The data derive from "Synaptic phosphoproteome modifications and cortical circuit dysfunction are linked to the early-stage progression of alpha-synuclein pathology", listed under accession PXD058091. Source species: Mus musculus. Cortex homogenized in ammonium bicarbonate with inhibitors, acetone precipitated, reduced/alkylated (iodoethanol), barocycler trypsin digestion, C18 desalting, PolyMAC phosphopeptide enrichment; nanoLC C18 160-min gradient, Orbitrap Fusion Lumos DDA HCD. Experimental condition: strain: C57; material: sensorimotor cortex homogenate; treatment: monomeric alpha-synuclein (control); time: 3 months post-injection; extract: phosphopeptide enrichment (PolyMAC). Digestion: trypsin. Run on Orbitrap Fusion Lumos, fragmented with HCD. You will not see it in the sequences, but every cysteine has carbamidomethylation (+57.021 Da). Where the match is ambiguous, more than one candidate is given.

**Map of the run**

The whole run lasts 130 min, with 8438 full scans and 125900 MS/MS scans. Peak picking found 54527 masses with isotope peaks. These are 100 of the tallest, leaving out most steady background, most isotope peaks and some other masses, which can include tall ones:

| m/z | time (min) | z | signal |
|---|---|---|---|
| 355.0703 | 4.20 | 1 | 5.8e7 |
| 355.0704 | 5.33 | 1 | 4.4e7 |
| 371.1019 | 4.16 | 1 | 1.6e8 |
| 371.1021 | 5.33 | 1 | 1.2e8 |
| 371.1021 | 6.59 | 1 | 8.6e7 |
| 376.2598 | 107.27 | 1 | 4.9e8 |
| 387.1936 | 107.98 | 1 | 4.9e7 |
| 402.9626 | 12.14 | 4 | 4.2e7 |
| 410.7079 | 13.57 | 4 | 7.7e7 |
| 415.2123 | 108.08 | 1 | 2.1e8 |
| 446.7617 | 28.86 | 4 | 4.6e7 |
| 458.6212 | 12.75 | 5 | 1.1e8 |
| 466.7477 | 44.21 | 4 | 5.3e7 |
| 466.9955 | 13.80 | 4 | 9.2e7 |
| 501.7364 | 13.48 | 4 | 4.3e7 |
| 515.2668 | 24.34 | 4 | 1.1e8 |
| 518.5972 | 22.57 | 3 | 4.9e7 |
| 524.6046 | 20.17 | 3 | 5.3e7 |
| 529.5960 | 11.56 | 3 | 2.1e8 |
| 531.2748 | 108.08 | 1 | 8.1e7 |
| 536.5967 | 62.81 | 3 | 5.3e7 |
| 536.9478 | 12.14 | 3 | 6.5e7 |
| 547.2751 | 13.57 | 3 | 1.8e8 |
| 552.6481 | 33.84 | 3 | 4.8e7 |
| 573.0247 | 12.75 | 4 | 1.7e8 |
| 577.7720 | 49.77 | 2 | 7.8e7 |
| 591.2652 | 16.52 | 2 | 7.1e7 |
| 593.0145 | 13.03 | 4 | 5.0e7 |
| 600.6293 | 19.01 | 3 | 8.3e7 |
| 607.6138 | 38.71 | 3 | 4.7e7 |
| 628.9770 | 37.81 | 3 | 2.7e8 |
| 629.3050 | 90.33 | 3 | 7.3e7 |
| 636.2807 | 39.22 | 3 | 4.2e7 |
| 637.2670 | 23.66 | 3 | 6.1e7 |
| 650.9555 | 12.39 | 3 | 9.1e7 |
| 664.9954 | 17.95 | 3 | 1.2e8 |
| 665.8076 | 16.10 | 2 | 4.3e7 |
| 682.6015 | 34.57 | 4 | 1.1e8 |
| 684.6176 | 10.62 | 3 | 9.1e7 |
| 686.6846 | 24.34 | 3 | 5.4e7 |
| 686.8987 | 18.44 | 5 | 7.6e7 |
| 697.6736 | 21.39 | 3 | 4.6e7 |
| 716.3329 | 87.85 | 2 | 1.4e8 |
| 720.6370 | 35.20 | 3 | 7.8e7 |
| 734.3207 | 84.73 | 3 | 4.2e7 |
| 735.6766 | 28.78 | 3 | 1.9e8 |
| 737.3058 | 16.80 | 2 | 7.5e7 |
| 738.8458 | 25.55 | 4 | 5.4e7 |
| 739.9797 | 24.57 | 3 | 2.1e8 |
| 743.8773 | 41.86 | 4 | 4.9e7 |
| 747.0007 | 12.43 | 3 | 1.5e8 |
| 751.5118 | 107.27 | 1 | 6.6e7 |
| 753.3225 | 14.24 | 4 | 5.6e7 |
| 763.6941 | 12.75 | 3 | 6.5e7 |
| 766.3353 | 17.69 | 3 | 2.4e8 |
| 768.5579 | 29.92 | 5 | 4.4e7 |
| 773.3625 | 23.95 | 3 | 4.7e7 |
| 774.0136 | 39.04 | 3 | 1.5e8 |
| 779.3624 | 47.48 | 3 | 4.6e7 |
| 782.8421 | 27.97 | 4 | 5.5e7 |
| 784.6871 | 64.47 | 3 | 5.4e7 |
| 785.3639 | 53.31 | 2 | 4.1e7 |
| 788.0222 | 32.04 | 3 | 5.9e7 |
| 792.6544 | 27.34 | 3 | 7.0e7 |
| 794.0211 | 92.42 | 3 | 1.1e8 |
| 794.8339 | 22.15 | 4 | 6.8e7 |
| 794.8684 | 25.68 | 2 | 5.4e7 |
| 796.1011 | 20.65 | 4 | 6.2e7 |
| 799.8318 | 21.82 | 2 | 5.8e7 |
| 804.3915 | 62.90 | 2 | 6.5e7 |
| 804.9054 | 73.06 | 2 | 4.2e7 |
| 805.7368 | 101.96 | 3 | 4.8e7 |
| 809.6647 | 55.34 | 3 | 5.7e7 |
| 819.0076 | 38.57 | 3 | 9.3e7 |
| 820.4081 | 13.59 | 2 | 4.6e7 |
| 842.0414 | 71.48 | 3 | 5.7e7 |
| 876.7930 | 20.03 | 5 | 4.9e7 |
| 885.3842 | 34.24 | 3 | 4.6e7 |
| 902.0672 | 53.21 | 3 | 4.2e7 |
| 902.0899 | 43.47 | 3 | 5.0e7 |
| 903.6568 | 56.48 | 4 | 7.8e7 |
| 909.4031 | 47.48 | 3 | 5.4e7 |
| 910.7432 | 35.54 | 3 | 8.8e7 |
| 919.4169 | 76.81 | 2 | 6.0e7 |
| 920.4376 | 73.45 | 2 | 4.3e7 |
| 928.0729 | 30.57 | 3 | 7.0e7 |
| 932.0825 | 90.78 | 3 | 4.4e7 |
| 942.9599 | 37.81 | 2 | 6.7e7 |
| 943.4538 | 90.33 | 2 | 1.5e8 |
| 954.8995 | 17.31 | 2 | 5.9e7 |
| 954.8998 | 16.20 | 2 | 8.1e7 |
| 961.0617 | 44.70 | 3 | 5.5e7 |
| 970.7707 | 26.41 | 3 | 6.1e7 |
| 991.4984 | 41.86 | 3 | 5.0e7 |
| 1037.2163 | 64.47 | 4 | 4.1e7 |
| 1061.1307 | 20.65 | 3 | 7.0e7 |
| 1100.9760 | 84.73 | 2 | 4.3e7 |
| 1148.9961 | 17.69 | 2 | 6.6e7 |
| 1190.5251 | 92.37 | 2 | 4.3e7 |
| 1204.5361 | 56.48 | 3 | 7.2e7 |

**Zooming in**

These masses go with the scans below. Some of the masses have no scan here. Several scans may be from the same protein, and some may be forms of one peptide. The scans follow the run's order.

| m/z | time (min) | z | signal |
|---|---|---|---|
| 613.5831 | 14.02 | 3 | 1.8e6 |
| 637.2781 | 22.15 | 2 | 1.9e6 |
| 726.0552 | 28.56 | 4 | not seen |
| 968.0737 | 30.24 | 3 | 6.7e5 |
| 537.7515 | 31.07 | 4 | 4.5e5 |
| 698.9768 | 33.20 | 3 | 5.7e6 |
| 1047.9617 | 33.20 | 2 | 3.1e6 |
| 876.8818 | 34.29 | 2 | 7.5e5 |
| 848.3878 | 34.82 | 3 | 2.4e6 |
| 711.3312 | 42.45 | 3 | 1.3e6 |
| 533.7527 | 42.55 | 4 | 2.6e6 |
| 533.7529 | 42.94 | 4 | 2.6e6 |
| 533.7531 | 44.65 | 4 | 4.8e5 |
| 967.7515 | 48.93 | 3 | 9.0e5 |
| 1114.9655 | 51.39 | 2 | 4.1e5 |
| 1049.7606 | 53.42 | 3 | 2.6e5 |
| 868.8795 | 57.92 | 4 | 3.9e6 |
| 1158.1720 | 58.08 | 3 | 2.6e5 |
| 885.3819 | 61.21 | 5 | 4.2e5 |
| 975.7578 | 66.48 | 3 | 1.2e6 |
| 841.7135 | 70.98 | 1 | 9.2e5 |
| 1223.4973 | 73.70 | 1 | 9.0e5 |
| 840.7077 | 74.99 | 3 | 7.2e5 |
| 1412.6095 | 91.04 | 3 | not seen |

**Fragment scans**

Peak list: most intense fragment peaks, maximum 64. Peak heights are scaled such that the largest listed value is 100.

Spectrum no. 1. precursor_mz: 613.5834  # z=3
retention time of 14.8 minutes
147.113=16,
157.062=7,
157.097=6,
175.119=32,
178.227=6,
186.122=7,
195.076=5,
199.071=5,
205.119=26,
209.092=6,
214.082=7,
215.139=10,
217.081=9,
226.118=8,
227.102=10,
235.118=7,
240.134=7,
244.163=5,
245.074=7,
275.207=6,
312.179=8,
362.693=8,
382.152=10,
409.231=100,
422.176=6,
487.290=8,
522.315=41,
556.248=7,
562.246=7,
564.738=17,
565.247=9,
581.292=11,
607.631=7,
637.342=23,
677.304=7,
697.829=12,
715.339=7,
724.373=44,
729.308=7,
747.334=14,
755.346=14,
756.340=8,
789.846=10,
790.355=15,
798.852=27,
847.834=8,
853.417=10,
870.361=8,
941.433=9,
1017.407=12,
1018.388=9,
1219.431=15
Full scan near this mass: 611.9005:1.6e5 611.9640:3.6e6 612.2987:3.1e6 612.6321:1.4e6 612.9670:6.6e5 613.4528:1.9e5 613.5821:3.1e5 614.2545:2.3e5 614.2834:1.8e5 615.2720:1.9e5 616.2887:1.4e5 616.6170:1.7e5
Proposed sequence: GSSDGRGS[+79.9663]DSESDLPHR
How sure: likely
Could also be: GSSDGRGSDS[+79.9663]ESDLPHR, long shot
The peaks do not settle the modification site.
Source protein: LIM and calponin homology domains-containing protein 1 (Limch1, Q3UH68)
Fragment ions for the first candidate:
175.119 → y1+
199.071 → SE-H2O internal
205.119 → y3++
214.082 → b3-H2O+
217.081 → SE internal
235.118 → PH internal
312.179 → y2+
362.693 → y6++
409.231 → y3+
522.315 → y4+
637.342 → y5+
697.829 → y13-H3PO4++
724.373 → y6+
755.346 → y14-H3PO4++
798.852 → y15-H3PO4++
847.834 → y15++
853.417 → y7+
1219.431 → b13-H3PO4+

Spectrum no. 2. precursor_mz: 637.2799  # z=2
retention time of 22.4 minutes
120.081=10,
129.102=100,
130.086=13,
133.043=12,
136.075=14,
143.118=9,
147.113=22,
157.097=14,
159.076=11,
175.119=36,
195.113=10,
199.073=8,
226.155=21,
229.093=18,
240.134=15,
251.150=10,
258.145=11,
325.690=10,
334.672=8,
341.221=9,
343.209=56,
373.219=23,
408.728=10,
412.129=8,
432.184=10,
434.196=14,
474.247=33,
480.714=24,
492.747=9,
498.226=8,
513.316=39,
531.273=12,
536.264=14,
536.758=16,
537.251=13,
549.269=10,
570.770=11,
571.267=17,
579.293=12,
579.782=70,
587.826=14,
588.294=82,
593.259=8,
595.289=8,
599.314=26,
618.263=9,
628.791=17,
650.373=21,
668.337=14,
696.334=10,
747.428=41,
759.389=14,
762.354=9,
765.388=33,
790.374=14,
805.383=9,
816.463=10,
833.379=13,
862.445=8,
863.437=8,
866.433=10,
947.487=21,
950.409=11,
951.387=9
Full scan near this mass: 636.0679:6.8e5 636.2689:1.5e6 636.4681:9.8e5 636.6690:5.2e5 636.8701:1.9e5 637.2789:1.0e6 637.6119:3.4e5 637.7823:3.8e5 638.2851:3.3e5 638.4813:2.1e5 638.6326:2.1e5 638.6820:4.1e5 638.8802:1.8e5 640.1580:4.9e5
Proposed sequence: NNMS[+79.9663]PHGIPAR
How sure: near certain
Source protein: Metastasis-associated protein MTA1 (Mta1, Q8K4B0)
Fragment ions:
175.119 → y1+
229.093 → b2+
325.690 → y6++
343.209 → y3+
408.728 → y8-H3PO4++
474.247 → y9-H3PO4++
513.316 → y5+
531.273 → y10-H3PO4++
588.294 → parent-H3PO4++
650.373 → y6+
747.428 → y7+
833.379 → b8-H3PO4+
947.487 → y9-H3PO4+

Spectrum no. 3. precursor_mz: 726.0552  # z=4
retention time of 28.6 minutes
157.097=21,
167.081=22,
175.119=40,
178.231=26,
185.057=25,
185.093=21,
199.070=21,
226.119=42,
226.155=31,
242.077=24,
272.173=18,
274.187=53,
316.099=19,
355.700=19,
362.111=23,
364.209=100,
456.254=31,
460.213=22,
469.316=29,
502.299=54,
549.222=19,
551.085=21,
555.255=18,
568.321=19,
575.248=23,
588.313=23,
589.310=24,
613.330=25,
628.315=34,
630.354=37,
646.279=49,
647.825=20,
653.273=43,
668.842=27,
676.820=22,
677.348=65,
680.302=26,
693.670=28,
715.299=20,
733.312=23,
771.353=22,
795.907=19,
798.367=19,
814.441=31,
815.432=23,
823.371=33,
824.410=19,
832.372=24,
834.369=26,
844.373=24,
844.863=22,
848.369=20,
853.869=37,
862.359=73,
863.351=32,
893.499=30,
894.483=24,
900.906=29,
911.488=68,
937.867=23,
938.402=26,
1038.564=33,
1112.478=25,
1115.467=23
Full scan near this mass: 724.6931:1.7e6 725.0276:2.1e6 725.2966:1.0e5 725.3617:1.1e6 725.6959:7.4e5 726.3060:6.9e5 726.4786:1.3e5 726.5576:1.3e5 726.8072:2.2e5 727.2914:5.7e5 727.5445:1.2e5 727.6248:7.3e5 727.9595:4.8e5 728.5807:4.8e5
Proposed sequence: SRDESASETS[+79.9663]T[+79.9663]PSEHSAAPSPQVEVR
How sure: long shot
Could also be: SRDESASETST[+79.9663]PSEHS[+79.9663]AAPSPQVEVR, long shot; SRDESASETST[+79.9663]PS[+79.9663]EHSAAPSPQVEVR, long shot; SRDESASETS[+79.9663]TPSEHS[+79.9663]AAPSPQVEVR, long shot
The peaks do not settle the modification site.
Source protein: Unconventional myosin-XVIIIa (Myo18a, Q9JMH9), if the peptide is right
Fragment ions for the first candidate:
175.119 → y1+
274.187 → y2+
355.700 → y6-NH3++
364.209 → y6++
456.254 → y8++
502.299 → y4+
575.248 → b5+
613.330 → y5-NH3+
630.354 → y5+
646.279 → b6+
715.299 → b7-H2O+
733.312 → b7+
795.907 → y15++
814.441 → y7+
862.359 → b8+
893.499 → y8-H2O+
894.483 → y8-NH3+
911.488 → y8+

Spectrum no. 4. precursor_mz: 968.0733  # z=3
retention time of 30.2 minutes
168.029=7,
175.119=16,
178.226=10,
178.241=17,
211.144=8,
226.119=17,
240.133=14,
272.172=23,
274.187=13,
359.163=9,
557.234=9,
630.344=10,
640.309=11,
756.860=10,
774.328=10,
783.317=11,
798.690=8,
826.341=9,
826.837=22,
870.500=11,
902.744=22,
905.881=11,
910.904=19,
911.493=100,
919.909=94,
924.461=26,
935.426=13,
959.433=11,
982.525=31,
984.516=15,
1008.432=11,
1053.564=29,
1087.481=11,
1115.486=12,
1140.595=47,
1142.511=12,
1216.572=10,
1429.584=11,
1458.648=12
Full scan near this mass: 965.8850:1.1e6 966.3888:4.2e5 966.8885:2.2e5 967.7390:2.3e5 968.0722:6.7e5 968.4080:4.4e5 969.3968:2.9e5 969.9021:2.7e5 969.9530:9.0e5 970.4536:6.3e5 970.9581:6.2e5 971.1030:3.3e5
Proposed sequence: SRDES[+79.9663]ASETST[+79.9663]PSEHSAAPSPQVEVR via the M+1 peak
How sure: long shot
Could also be: SRDESAS[+79.9663]ETST[+79.9663]PSEHSAAPSPQVEVR via the M+1 peak, long shot; SRDESASETS[+79.9663]T[+79.9663]PSEHSAAPSPQVEVR via the M+1 peak, long shot; SRDESASETST[+79.9663]PS[+79.9663]EHSAAPSPQVEVR via the M+1 peak, long shot
The peaks do not settle the modification site.
Source protein: Unconventional myosin-XVIIIa (Myo18a, Q9JMH9), if the peptide is right
Fragment ions for the first candidate:
175.119 → y1+
240.133 → AAP internal
274.187 → y2+
359.163 → b3+
557.234 → b5-H3PO4+
911.493 → y8+
982.525 → y9+
1053.564 → y10+
1115.486 → y21-NH3++
1140.595 → y11+

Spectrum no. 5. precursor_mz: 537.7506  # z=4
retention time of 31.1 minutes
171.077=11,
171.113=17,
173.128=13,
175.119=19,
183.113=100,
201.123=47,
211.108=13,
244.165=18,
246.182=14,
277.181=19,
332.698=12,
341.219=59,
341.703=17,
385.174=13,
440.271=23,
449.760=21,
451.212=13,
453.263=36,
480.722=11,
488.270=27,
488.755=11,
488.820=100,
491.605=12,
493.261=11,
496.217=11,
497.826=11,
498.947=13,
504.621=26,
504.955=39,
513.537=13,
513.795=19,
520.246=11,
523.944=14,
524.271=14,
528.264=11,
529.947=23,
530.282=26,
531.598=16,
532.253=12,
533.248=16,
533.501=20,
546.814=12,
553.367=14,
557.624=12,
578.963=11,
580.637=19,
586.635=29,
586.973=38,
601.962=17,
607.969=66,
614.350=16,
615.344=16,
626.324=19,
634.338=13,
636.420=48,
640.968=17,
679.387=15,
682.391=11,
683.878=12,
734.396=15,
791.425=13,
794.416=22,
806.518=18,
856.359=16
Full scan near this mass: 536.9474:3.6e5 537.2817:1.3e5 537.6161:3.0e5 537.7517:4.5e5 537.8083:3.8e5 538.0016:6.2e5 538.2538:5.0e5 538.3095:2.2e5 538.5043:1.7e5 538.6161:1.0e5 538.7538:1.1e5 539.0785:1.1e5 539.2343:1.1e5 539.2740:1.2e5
Proposed sequence: EVSM[+15.9949]DDHKLS[+79.9663]LDELHRK
How sure: very likely
Source protein: Sodium/potassium-transporting ATPase subunit alpha-1 (Atp1a1, Q8VDN2)
Fragment ions:
201.123 → a2+
211.108 → b2-H2O+
277.181 → y4++
332.698 → y5-H2O++
341.703 → y5++
440.271 → y3+
480.722 → y15++++
524.271 → y12+++
533.248 → parent-H2O++++
533.501 → parent-NH3++++
546.814 → y9-H3PO4++
553.367 → y4+
679.387 → y11-H3PO4++
682.391 → y5+
794.416 → y13-H3PO4++

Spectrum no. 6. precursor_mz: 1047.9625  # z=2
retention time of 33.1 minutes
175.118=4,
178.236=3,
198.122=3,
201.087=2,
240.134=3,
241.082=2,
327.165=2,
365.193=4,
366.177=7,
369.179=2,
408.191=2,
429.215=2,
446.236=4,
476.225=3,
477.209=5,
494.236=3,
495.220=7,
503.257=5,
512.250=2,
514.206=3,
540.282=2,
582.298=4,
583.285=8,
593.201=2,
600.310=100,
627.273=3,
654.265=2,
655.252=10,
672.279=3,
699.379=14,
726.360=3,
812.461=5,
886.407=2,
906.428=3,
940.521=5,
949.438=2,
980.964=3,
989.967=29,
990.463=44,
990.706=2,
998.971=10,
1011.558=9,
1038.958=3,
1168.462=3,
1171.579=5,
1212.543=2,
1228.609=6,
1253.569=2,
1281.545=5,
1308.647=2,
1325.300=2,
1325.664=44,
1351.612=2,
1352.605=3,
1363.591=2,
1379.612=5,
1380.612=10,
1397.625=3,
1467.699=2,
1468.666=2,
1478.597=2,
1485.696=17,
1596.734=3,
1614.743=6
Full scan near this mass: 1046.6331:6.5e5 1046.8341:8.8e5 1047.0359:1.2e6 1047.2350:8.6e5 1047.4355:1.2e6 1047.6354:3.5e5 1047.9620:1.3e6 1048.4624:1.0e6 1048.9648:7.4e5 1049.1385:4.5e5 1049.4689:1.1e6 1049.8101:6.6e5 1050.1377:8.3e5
Proposed sequence: QGS[+79.9663]KECPGCAQLVPGPSSR
How sure: near certain
Source protein: NMDA receptor synaptonuclear signaling and neuronal migration factor (Nsmf, Q99NF2)
Fragment ions:
175.118 → y1+
446.236 → y4+
503.257 → y5+
512.250 → b5-H3PO4+
514.206 → PGCAQ internal
582.298 → y6-H2O+
583.285 → y6-NH3+
593.201 → b5-NH3+
600.310 → y6+
672.279 → b6-H3PO4+
699.379 → y7+
812.461 → y8+
906.428 → y17-H3PO4++
940.521 → y9+
998.971 → parent-H3PO4++
1011.558 → y10+
1038.958 → parent-H2O++
1171.579 → y11+
1228.609 → y12+
1308.647 → y13-NH3+
1325.664 → y13+
1397.625 → b13-H3PO4+
1468.666 → y14-NH3+
1485.696 → y14+
1596.734 → y15-H2O+
1614.743 → y15+

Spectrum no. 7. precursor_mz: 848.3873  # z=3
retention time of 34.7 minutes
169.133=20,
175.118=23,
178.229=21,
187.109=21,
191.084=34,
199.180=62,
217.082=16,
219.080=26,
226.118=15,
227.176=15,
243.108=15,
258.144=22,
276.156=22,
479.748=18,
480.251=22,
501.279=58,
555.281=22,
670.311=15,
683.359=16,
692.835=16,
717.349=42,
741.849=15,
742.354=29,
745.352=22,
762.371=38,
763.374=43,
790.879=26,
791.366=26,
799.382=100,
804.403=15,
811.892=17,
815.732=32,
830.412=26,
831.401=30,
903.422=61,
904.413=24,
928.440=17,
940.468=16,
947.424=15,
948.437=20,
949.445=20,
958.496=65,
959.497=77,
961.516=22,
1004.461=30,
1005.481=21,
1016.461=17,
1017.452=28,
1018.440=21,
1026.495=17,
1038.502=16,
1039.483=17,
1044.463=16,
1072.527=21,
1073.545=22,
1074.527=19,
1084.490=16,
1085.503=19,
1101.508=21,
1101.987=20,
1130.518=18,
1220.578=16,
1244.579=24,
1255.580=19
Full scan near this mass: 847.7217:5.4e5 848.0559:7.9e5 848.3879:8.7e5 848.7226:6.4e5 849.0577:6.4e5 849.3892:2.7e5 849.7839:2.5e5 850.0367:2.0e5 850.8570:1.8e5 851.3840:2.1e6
Proposed sequence: IISANGCKVDNSS[+79.9663]LTGESEPQTR
How sure: toss-up
Could also be: IISANGCKVDNS[+79.9663]SLTGESEPQTR, long shot; IIS[+79.9663]ANGCKVDNSSLTGESEPQTR, long shot
The peaks do not settle the modification site.
Source protein: Sodium/potassium-transporting ATPase subunit alpha-1 (Atp1a1, Q8VDN2)
Fragment ions for the first candidate:
175.118 → y1+
199.180 → a2+
227.176 → b2+
243.108 → ANG internal
501.279 → y4+
717.349 → y6+
815.732 → parent-H3PO4+++
903.422 → y8+
1004.461 → y9+
1085.503 → b21-H3PO4++

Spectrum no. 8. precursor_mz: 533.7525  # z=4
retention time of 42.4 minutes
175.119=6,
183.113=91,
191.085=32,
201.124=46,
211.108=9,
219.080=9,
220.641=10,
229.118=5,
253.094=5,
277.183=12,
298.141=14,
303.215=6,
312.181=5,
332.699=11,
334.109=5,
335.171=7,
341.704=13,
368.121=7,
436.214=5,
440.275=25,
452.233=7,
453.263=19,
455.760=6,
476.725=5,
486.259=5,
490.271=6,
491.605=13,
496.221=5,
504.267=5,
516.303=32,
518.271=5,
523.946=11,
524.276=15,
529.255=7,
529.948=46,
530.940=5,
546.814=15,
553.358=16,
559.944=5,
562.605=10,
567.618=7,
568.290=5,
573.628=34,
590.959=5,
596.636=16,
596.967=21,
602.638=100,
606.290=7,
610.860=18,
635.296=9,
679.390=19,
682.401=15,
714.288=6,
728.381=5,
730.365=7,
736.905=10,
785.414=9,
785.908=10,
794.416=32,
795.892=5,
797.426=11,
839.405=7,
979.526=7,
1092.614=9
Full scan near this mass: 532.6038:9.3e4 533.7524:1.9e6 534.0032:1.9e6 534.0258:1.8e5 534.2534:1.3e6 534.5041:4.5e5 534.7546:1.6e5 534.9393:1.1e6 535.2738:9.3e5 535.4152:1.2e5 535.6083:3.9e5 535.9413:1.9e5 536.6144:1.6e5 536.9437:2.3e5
Compared with scan 5, this peptide measures about 15.99 Da lighter. Shared peaks include that scan's y3+, y4+, y4++, y5+ and y5++. Moved by the same mass, divided by the ion's charge: scan 5's y15++++ to 476.725.
Proposed sequence: EVSMDDHKLS[+79.9663]LDELHRK
How sure: near certain
Source protein: Sodium/potassium-transporting ATPase subunit alpha-1 (Atp1a1, Q8VDN2)
Fragment ions:
201.124 → a2+
211.108 → b2-H2O+
220.641 → y3++
229.118 → b2+
277.183 → y4++
298.141 → b3-H2O+
303.215 → y2+
332.699 → y5-H2O++
334.109 → SMD internal
341.704 → y5++
368.121 → DDH internal
440.275 → y3+
455.760 → y7++
476.725 → y15++++
490.271 → y8-H3PO4++
529.255 → parent-H2O++++
546.814 → y9-H3PO4++
553.358 → y4+
562.605 → y13+++
606.290 → y14+++
610.860 → y10-H3PO4++
635.296 → y15+++
679.390 → y11-H3PO4++
682.401 → y5+
728.381 → y11++
736.905 → y12-H3PO4++
794.416 → y13-H3PO4++
797.426 → y6+
979.526 → y8-H3PO4+
1092.614 → y9-H3PO4+

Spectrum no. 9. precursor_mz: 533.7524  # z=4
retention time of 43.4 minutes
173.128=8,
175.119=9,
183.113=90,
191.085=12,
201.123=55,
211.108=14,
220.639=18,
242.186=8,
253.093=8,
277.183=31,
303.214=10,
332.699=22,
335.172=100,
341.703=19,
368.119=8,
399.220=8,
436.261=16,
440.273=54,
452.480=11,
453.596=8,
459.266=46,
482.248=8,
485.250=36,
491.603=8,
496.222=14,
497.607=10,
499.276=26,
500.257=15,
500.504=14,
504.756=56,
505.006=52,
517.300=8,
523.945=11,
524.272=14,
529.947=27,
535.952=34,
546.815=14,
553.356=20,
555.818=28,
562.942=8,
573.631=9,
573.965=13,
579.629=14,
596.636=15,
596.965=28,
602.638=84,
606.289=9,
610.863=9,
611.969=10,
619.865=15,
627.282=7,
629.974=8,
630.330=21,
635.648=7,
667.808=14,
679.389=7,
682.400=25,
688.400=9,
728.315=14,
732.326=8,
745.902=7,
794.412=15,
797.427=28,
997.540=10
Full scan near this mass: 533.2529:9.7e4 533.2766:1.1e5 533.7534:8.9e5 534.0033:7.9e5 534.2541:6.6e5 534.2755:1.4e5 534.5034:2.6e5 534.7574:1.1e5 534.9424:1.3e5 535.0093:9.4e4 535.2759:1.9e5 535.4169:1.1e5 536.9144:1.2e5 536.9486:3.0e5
Same precursor as scan 8. A modification may sit on another residue here, which would move the fragments between the two sites. Recurring here: scan 8's y2+, y3+, y3++, y4+, y4++, y5+, y5++ and y6+.
Proposed sequence: EVS[+79.9663]MDDHKLSLDELHRK
How sure: near certain
Source protein: Sodium/potassium-transporting ATPase subunit alpha-1 (Atp1a1, Q8VDN2)
Fragment ions:
201.123 → a2+
211.108 → b2-H2O+
220.639 → y3++
242.186 → KL internal
253.093 → DH internal
277.183 → y4++
303.214 → y2+
332.699 → y5-H2O++
341.703 → y5++
368.119 → a3+
399.220 → y6++
440.273 → y3+
459.266 → y11+++
497.607 → y12+++
499.276 → y8++
535.952 → y13+++
546.815 → y9-H2O++
553.356 → y4+
555.818 → y9++
579.629 → y14+++
610.863 → y10-H2O++
619.865 → y10++
679.389 → y11-H2O++
682.400 → y5+
688.400 → y11++
745.902 → y12++
794.412 → y13-H2O++
797.427 → y6+
997.540 → y8+

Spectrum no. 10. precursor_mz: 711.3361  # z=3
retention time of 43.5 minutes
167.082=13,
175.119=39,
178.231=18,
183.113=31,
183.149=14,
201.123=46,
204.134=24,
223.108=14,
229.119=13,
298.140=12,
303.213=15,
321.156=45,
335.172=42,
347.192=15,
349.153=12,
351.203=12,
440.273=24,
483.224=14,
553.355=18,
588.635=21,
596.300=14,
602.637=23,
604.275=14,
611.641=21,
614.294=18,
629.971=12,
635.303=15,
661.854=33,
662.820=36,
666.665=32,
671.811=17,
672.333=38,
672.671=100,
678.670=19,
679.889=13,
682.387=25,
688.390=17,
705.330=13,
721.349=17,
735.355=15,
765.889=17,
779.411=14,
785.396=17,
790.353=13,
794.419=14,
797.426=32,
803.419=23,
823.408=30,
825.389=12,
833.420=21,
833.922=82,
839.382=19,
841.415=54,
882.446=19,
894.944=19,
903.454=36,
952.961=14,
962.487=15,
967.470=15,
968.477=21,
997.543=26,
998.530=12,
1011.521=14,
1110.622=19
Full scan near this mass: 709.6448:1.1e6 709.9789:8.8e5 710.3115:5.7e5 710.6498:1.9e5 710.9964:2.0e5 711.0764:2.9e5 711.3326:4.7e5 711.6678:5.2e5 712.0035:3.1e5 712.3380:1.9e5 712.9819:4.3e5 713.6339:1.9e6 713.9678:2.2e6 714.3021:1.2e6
Same neutral mass as scan 8, in a different charge state. A modification may sit on another residue here, which would move the fragments between the two sites. Recurring here: that scan's b2+, y2+, y3+, y4+ and y6+.
Proposed sequence: EVS[+79.9663]MDDHKLSLDELHRK
How sure: near certain
Source protein: Sodium/potassium-transporting ATPase subunit alpha-1 (Atp1a1, Q8VDN2)
Fragment ions:
201.123 → a2+
229.119 → b2+
298.140 → b3-H3PO4+
303.213 → y2+
440.273 → y3+
553.355 → y4+
678.670 → parent-H3PO4+++
688.390 → y11++
705.330 → parent-H2O+++
779.411 → y6-H2O+
794.419 → y13-H2O++
797.426 → y6+
803.419 → y13++
903.454 → y15-H3PO4++
997.543 → y8+
1110.622 → y9+

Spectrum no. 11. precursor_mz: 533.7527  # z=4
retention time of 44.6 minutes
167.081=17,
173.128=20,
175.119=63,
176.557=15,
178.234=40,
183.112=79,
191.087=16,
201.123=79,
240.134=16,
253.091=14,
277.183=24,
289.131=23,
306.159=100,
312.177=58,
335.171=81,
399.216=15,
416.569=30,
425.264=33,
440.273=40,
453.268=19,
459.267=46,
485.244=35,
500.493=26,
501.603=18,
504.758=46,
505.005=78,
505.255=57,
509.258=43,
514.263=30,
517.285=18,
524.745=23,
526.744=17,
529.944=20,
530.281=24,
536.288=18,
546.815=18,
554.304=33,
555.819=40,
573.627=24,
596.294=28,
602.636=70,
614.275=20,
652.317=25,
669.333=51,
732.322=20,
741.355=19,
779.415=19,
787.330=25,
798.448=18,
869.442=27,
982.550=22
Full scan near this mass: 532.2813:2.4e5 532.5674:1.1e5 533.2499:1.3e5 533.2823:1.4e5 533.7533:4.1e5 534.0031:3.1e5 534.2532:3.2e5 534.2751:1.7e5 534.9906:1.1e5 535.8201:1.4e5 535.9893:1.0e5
Proposed sequence: KEVS[+79.9663]MDDHKLSLDELHR
How sure: near certain
Source protein: Sodium/potassium-transporting ATPase subunit alpha-1 (Atp1a1, Q8VDN2)
Fragment ions:
175.119 → y1+
240.134 → b2-H2O+
312.177 → y2+
335.171 → y5++
416.569 → y10+++
425.264 → y3+
509.258 → parent-H3PO4++++
526.744 → b9-H3PO4++
536.288 → y4-H2O+
546.815 → y9-H2O++
554.304 → y4+
555.819 → y9++
652.317 → y5-NH3+
669.333 → y5+
732.322 → b12++
787.330 → b7-H3PO4+
869.442 → y7+
982.550 → y8+

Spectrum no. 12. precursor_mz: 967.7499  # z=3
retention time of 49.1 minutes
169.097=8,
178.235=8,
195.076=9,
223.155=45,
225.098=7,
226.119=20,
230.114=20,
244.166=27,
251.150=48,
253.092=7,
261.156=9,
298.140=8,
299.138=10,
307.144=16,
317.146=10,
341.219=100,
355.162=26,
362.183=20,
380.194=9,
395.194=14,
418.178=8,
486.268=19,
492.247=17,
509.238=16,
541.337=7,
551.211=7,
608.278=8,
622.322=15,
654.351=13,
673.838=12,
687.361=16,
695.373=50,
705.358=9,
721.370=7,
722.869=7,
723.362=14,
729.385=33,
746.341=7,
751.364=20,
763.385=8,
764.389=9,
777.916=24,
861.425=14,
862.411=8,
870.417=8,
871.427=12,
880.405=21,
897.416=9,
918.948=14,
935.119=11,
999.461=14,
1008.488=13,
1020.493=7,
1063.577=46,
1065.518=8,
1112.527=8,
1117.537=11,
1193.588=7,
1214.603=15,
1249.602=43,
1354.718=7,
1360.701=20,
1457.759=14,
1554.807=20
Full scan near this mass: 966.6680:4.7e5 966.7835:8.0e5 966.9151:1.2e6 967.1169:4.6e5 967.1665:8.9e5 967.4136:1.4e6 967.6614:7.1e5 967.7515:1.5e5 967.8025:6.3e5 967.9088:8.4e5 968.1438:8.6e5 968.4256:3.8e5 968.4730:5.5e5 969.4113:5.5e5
Proposed sequence: NGADHLLADAYSGHDGS[+79.9663]PEMQPAPQNK via the M+1 peak
How sure: long shot
Could also be: NGADHLLADAY[+79.9663]SGHDGSPEMQPAPQNK via the M+1 peak, long shot
The peaks do not settle the modification site.
Source protein: NMDA receptor synaptonuclear signaling and neuronal migration factor (Nsmf, Q99NF2), if the peptide is right
Fragment ions for the first candidate:
225.098 → b3-H2O+
261.156 → y2+
486.268 → y4+
608.278 → b6+
654.351 → y6+
721.370 → b7+

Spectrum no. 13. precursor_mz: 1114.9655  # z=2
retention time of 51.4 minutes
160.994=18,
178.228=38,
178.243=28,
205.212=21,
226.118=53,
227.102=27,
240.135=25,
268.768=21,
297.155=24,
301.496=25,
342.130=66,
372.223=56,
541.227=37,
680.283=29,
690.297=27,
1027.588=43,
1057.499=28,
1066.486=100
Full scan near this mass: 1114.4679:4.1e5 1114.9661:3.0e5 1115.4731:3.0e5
Proposed sequence: GAPAVY[+79.9663]S[+79.9663]EKVMHMFKGCR via the M+1 peak
How sure: toss-up
Source protein: Unconventional myosin-XVIIIa (Myo18a, Q9JMH9), if the peptide is right
Fragment ions:
226.118 → b3+
240.135 → APA internal
297.155 → b4+
1066.486 → y8+

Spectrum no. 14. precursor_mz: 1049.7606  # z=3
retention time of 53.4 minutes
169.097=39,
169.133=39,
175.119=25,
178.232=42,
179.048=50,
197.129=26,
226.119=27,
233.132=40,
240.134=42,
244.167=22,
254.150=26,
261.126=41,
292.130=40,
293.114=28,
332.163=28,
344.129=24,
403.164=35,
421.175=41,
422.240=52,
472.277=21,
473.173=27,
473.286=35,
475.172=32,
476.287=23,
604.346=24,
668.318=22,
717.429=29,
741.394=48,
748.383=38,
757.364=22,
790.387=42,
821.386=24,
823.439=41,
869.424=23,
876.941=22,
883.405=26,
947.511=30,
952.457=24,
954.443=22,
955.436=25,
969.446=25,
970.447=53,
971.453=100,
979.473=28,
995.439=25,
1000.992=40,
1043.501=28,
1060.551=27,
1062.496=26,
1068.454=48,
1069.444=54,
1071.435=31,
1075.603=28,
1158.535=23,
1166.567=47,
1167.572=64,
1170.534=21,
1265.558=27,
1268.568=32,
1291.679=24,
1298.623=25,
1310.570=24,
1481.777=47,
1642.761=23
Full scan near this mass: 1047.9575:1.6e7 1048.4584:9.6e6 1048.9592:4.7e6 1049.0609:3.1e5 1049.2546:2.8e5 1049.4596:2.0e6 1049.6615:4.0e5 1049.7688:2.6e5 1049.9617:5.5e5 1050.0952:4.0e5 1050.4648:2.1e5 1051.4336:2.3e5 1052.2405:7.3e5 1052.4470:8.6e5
Proposed sequence: M[+15.9949]LAESDDSGDEES[+79.9663]VS[+79.9663]QTDKTELQSTLR
How sure: long shot
Could also be: M[+15.9949]LAES[+79.9663]DDSGDEESVS[+79.9663]QTDKTELQSTLR, long shot; M[+15.9949]LAES[+79.9663]DDSGDEES[+79.9663]VSQTDKTELQSTLR, long shot; M[+15.9949]LAESDDS[+79.9663]GDEESVS[+79.9663]QTDKTELQSTLR, long shot
The peaks do not settle the modification site.
Source protein: Oxysterol-binding protein 1 (Osbp, Q3B7Z2), if the peptide is right
Fragment ions for the first candidate:
175.119 → y1+
197.129 → b2-CH4SO+
233.132 → a2+
261.126 → b2+
332.163 → b3+
476.287 → y4+
604.346 → y5+
717.429 → y6+
947.511 → y8+
1075.603 → y9+
1291.679 → y11+

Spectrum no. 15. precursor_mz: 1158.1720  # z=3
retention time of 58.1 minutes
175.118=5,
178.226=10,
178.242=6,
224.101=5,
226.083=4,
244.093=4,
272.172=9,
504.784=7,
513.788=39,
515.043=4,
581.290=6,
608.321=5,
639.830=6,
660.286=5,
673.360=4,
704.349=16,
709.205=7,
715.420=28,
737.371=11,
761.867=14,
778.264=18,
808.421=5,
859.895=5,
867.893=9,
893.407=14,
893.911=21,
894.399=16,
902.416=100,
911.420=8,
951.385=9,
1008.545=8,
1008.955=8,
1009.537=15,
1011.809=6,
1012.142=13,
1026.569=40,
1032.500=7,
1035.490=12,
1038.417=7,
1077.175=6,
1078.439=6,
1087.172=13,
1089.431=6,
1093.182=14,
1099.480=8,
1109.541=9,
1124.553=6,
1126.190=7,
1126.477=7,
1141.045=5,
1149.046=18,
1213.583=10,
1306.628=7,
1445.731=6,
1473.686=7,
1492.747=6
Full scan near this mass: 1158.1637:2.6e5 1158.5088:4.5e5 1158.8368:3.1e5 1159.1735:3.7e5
Proposed sequence: SSS[+79.9663]PTSHWKPLAPDPS[+79.9663]DDEHDPVDSISRPR
How sure: toss-up
Could also be: SS[+79.9663]SPTSHWKPLAPDPS[+79.9663]DDEHDPVDSISRPR, long shot; S[+79.9663]SSPTSHWKPLAPDPS[+79.9663]DDEHDPVDSISRPR, long shot; SSSPTS[+79.9663]HWKPLAPDPS[+79.9663]DDEHDPVDSISRPR, long shot
The peaks do not settle the modification site.
Source protein: Unconventional myosin-XVIIIa (Myo18a, Q9JMH9)
Fragment ions for the first candidate:
175.118 → y1+
244.093 → b3-H3PO4+
272.172 → y2+
504.784 → y9-H2O++
513.788 → y9++
639.830 → y11++
704.349 → y12++
715.420 → y6+
737.371 → PTSHWK internal
761.867 → y13++
902.416 → y16-H3PO4++
1009.537 → y9-NH3+
1026.569 → y9+
1078.439 → b9+
1149.046 → y21-H3PO4++

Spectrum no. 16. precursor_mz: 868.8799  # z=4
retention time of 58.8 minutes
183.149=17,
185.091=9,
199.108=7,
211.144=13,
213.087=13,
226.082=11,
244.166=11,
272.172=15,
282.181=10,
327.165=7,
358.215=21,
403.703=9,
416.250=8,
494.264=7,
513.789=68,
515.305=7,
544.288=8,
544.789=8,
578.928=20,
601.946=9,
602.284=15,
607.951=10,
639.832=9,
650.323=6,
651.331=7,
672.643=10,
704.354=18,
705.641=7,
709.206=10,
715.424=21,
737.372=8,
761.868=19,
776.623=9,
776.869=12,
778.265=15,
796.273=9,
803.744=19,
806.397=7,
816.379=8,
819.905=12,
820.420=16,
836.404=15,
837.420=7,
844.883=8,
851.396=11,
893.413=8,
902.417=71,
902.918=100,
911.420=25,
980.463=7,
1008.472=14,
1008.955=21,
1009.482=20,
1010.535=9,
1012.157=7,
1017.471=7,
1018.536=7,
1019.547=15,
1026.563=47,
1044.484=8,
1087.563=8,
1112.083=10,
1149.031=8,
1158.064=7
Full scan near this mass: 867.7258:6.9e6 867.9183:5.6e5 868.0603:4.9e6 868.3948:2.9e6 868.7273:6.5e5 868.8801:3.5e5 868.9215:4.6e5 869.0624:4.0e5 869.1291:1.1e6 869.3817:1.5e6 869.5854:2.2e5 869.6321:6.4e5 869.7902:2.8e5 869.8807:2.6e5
Proposed sequence: SSS[+79.9663]PTSHWKPLAPDPS[+79.9663]DDEHDPVDSISRPR
How sure: long shot
Could also be: SS[+79.9663]S[+79.9663]PTSHWKPLAPDPSDDEHDPVDSISRPR, long shot; SS[+79.9663]SPTSHWKPLAPDPS[+79.9663]DDEHDPVDSISRPR, long shot; S[+79.9663]SSPTSHWKPLAPDPS[+79.9663]DDEHDPVDSISRPR, long shot
The peaks do not settle the modification site.
Source protein: Unconventional myosin-XVIIIa (Myo18a, Q9JMH9), if the peptide is right
Fragment ions for the first candidate:
272.172 → y2+
282.181 → PLA internal
358.215 → y6++
494.264 → PLAPD internal
513.789 → y9++
515.305 → y4+
639.832 → y11++
704.354 → y12++
715.424 → y6+
737.372 → PTSHWK internal
761.868 → y13++
902.417 → y16-H3PO4++
902.918 → y16-H3PO4++ isotope
980.463 → b9-H3PO4+
1026.563 → y9+
1044.484 → y27+++

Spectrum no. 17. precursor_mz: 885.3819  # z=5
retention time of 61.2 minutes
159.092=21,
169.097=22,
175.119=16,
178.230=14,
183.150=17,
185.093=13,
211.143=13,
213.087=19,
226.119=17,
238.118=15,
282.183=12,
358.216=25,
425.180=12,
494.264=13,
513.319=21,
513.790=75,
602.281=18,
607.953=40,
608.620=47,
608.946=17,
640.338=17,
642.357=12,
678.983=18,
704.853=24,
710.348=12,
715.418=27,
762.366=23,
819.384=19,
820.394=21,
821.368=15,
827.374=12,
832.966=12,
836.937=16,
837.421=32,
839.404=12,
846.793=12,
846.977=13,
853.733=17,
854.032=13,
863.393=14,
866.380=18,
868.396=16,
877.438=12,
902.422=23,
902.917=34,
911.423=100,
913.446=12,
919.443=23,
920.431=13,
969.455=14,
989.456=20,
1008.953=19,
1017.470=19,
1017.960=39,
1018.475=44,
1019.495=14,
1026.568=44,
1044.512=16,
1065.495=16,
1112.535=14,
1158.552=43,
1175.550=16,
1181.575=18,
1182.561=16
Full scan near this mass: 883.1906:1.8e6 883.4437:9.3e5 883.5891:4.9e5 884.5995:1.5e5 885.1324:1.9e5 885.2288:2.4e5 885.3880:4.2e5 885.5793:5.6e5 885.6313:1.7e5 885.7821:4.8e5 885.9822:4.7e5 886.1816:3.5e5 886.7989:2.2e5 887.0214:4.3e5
Proposed sequence: unassigned

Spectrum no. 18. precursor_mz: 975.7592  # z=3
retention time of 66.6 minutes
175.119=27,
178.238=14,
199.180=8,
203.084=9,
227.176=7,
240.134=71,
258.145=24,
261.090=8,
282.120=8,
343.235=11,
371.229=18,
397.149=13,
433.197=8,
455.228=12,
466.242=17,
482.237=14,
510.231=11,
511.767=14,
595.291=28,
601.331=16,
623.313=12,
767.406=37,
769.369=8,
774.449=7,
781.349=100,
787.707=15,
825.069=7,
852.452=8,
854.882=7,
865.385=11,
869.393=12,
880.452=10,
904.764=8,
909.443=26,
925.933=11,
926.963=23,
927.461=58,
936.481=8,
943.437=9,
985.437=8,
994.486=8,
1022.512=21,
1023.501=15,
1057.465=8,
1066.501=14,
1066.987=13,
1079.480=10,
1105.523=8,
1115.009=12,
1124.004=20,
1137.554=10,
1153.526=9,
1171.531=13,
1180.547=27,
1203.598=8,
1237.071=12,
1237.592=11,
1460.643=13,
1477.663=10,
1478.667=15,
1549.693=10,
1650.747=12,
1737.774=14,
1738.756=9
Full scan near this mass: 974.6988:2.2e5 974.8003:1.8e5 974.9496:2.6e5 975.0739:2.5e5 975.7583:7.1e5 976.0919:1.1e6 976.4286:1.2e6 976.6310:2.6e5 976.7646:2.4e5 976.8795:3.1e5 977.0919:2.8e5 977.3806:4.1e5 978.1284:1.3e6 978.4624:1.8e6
Proposed sequence: GSIILDSGHLSTAS[+79.9663]S[+79.9663]SDDLKGEEGSFR
How sure: long shot
Could also be: GSIILDSGHLSTASS[+79.9663]S[+79.9663]DDLKGEEGSFR, long shot; GSIILDSGHLS[+79.9663]TAS[+79.9663]SSDDLKGEEGSFR, long shot; GSIILDSGHLS[+79.9663]TASS[+79.9663]SDDLKGEEGSFR, long shot
The peaks do not settle the modification site.
Source protein: Unconventional myosin-XVIIIa (Myo18a, Q9JMH9), if the peptide is right
Fragment ions for the first candidate:
175.119 → y1+
240.134 → b3-H2O+
258.145 → b3+
282.120 → SGH internal
343.235 → a4+
371.229 → b4+
397.149 → DSGH internal
455.228 → y8++
466.242 → y4+
511.767 → y9++
781.349 → y7+
852.452 → a9+
880.452 → b9+
909.443 → y8+
1137.554 → y10+

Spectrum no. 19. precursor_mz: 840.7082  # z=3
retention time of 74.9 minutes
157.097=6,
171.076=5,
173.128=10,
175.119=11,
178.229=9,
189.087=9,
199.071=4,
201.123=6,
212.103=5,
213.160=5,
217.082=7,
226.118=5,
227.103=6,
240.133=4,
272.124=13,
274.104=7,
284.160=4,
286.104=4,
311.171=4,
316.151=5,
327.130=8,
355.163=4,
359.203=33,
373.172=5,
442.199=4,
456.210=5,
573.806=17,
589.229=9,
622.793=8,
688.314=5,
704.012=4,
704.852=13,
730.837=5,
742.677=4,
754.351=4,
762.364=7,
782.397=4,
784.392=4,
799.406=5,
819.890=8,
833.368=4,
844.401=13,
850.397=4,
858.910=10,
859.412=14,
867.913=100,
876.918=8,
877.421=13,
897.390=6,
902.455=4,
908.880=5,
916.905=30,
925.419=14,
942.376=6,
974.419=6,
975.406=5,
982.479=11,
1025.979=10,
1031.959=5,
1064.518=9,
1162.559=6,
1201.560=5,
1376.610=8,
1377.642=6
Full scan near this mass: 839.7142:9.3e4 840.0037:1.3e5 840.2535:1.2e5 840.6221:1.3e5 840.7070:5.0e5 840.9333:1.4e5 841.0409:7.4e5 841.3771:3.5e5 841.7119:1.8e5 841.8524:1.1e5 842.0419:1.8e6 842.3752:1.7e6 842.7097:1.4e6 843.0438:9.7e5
Proposed sequence: VGDTSLDPNDFDFTVTGRGS[+79.9663]PSR
How sure: very likely
Could also be: VGDTSLDPNDFDFTVT[+79.9663]GRGSPSR, long shot
The peaks do not settle the modification site.
Source protein: Methyl-CpG-binding protein 2 (Mecp2, Q9Z2D6)
Fragment ions for the first candidate:
157.097 → b2+
171.076 → TS-H2O internal
173.128 → SL-CO internal
175.119 → y1+
189.087 → TS internal
199.071 → DT-H2O internal
201.123 → SL internal
212.103 → PN internal
217.082 → DT internal
272.124 → b3+
274.104 → GDT internal
316.151 → SLD internal
327.130 → DPN internal
355.163 → b4-H2O+
359.203 → y3+
373.172 → b4+
442.199 → b5-H2O+
573.806 → y11-H3PO4++
589.229 → PNDFD internal
622.793 → y11++
688.314 → b7+
704.852 → y13-H3PO4++
762.364 → y14-H3PO4++
799.406 → y8-H3PO4+
867.913 → y16-H3PO4++
897.390 → y8+
916.905 → y16++
925.419 → y17-H3PO4++
974.419 → y17++

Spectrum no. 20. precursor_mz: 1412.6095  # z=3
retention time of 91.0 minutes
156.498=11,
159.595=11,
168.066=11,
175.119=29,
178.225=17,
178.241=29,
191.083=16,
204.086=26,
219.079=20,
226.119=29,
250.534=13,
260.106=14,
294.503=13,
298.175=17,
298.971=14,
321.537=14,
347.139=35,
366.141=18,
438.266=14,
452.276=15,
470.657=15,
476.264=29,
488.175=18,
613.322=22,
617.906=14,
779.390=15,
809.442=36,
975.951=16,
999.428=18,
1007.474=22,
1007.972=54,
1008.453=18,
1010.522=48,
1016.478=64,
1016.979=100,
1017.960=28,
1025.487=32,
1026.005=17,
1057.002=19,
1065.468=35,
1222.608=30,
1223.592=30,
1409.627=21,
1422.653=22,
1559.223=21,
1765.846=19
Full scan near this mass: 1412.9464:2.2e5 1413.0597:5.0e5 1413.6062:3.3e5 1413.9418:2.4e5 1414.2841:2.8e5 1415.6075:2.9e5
Proposed sequence: SMQFDDS[+79.9663]IGVLQANSQGFTPPGMDRSS[+79.9663]PDNSPVHGMLR
How sure: long shot
Could also be: SMQFDDSIGVLQANSQGFT[+79.9663]PPGMDRSS[+79.9663]PDNSPVHGMLR, long shot; SMQFDDSIGVLQANS[+79.9663]QGFTPPGMDRSS[+79.9663]PDNSPVHGMLR, long shot; SMQFDDS[+79.9663]IGVLQANSQGFTPPGMDRS[+79.9663]SPDNSPVHGMLR, long shot
The peaks do not settle the modification site.
Source protein: Calcium-activated potassium channel subunit alpha-1 (Kcnma1, Q08460), if the peptide is right
Fragment ions for the first candidate:
175.119 → y1+
191.083 → a2+
219.079 → b2+
347.139 → b3+
476.264 → y4+
613.322 → y5+
809.442 → y7+
1010.522 → y9+
1016.478 → y19-H3PO4++
1016.979 → y19-H3PO4++ isotope
1065.468 → y19++
1222.608 → y11+

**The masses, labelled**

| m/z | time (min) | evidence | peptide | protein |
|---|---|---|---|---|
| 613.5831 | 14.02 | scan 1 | GSSDGRGS[+79.9663]DSESDLPHR (site uncertain) | Limch1 |
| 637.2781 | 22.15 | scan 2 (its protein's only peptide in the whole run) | NNMS[+79.9663]PHGIPAR | Mta1 (rests on one peptide) |
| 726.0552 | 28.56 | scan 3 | SRDESASETS[+79.9663]T[+79.9663]PSEHSAAPSPQVEVR (only a guess) | Myo18a, if the peptide is right |
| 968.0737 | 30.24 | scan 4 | SRDES[+79.9663]ASETST[+79.9663]PSEHSAAPSPQVEVR via the M+1 peak (only a guess) | Myo18a, if the peptide is right |
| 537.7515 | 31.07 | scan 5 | EVSM[+15.9949]DDHKLS[+79.9663]LDELHRK | Atp1a1 |
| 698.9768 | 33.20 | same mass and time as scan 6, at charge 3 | QGS[+79.9663]KECPGCAQLVPGPSSR | Nsmf |
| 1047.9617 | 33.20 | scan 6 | QGS[+79.9663]KECPGCAQLVPGPSSR | Nsmf |
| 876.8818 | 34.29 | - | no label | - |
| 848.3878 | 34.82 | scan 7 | IISANGCKVDNSS[+79.9663]LTGESEPQTR (site uncertain) | Atp1a1 |
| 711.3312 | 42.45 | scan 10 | EVS[+79.9663]MDDHKLSLDELHRK | Atp1a1 |
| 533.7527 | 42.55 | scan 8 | EVSMDDHKLS[+79.9663]LDELHRK | Atp1a1 |
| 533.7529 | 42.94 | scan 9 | EVS[+79.9663]MDDHKLSLDELHRK | Atp1a1 |
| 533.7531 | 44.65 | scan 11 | KEVS[+79.9663]MDDHKLSLDELHR | Atp1a1 |
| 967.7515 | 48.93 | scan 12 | NGADHLLADAYSGHDGS[+79.9663]PEMQPAPQNK via the M+1 peak (only a guess) | Nsmf, if the peptide is right |
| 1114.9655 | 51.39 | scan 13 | GAPAVY[+79.9663]S[+79.9663]EKVMHMFKGCR via the M+1 peak (only a guess) | Myo18a, if the peptide is right |
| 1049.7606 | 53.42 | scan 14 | M[+15.9949]LAESDDSGDEES[+79.9663]VS[+79.9663]QTDKTELQSTLR (only a guess) | Osbp, if the peptide is right |
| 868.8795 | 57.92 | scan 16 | SSS[+79.9663]PTSHWKPLAPDPS[+79.9663]DDEHDPVDSISRPR (only a guess) | Myo18a, if the peptide is right |
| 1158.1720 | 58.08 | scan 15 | SSS[+79.9663]PTSHWKPLAPDPS[+79.9663]DDEHDPVDSISRPR (site uncertain) | Myo18a |
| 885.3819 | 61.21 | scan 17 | no label | - |
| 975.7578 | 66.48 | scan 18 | GSIILDSGHLSTAS[+79.9663]S[+79.9663]SDDLKGEEGSFR (only a guess) | Myo18a, if the peptide is right |
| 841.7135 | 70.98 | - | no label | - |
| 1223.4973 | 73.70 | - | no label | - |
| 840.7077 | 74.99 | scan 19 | VGDTSLDPNDFDFTVTGRGS[+79.9663]PSR (site uncertain) | Mecp2 |
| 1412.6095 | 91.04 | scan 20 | SMQFDDS[+79.9663]IGVLQANSQGFTPPGMDRSS[+79.9663]PDNSPVHGMLR (only a guess) | Kcnma1, if the peptide is right |

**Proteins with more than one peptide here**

- Scans 5, 7, 8, 9, 10 and 11: 3 peptides of Sodium/potassium-transporting ATPase subunit alpha-1 (Atp1a1, Q8VDN2). These scans cover residues 37-54 and 205-227 of its 1023 residues.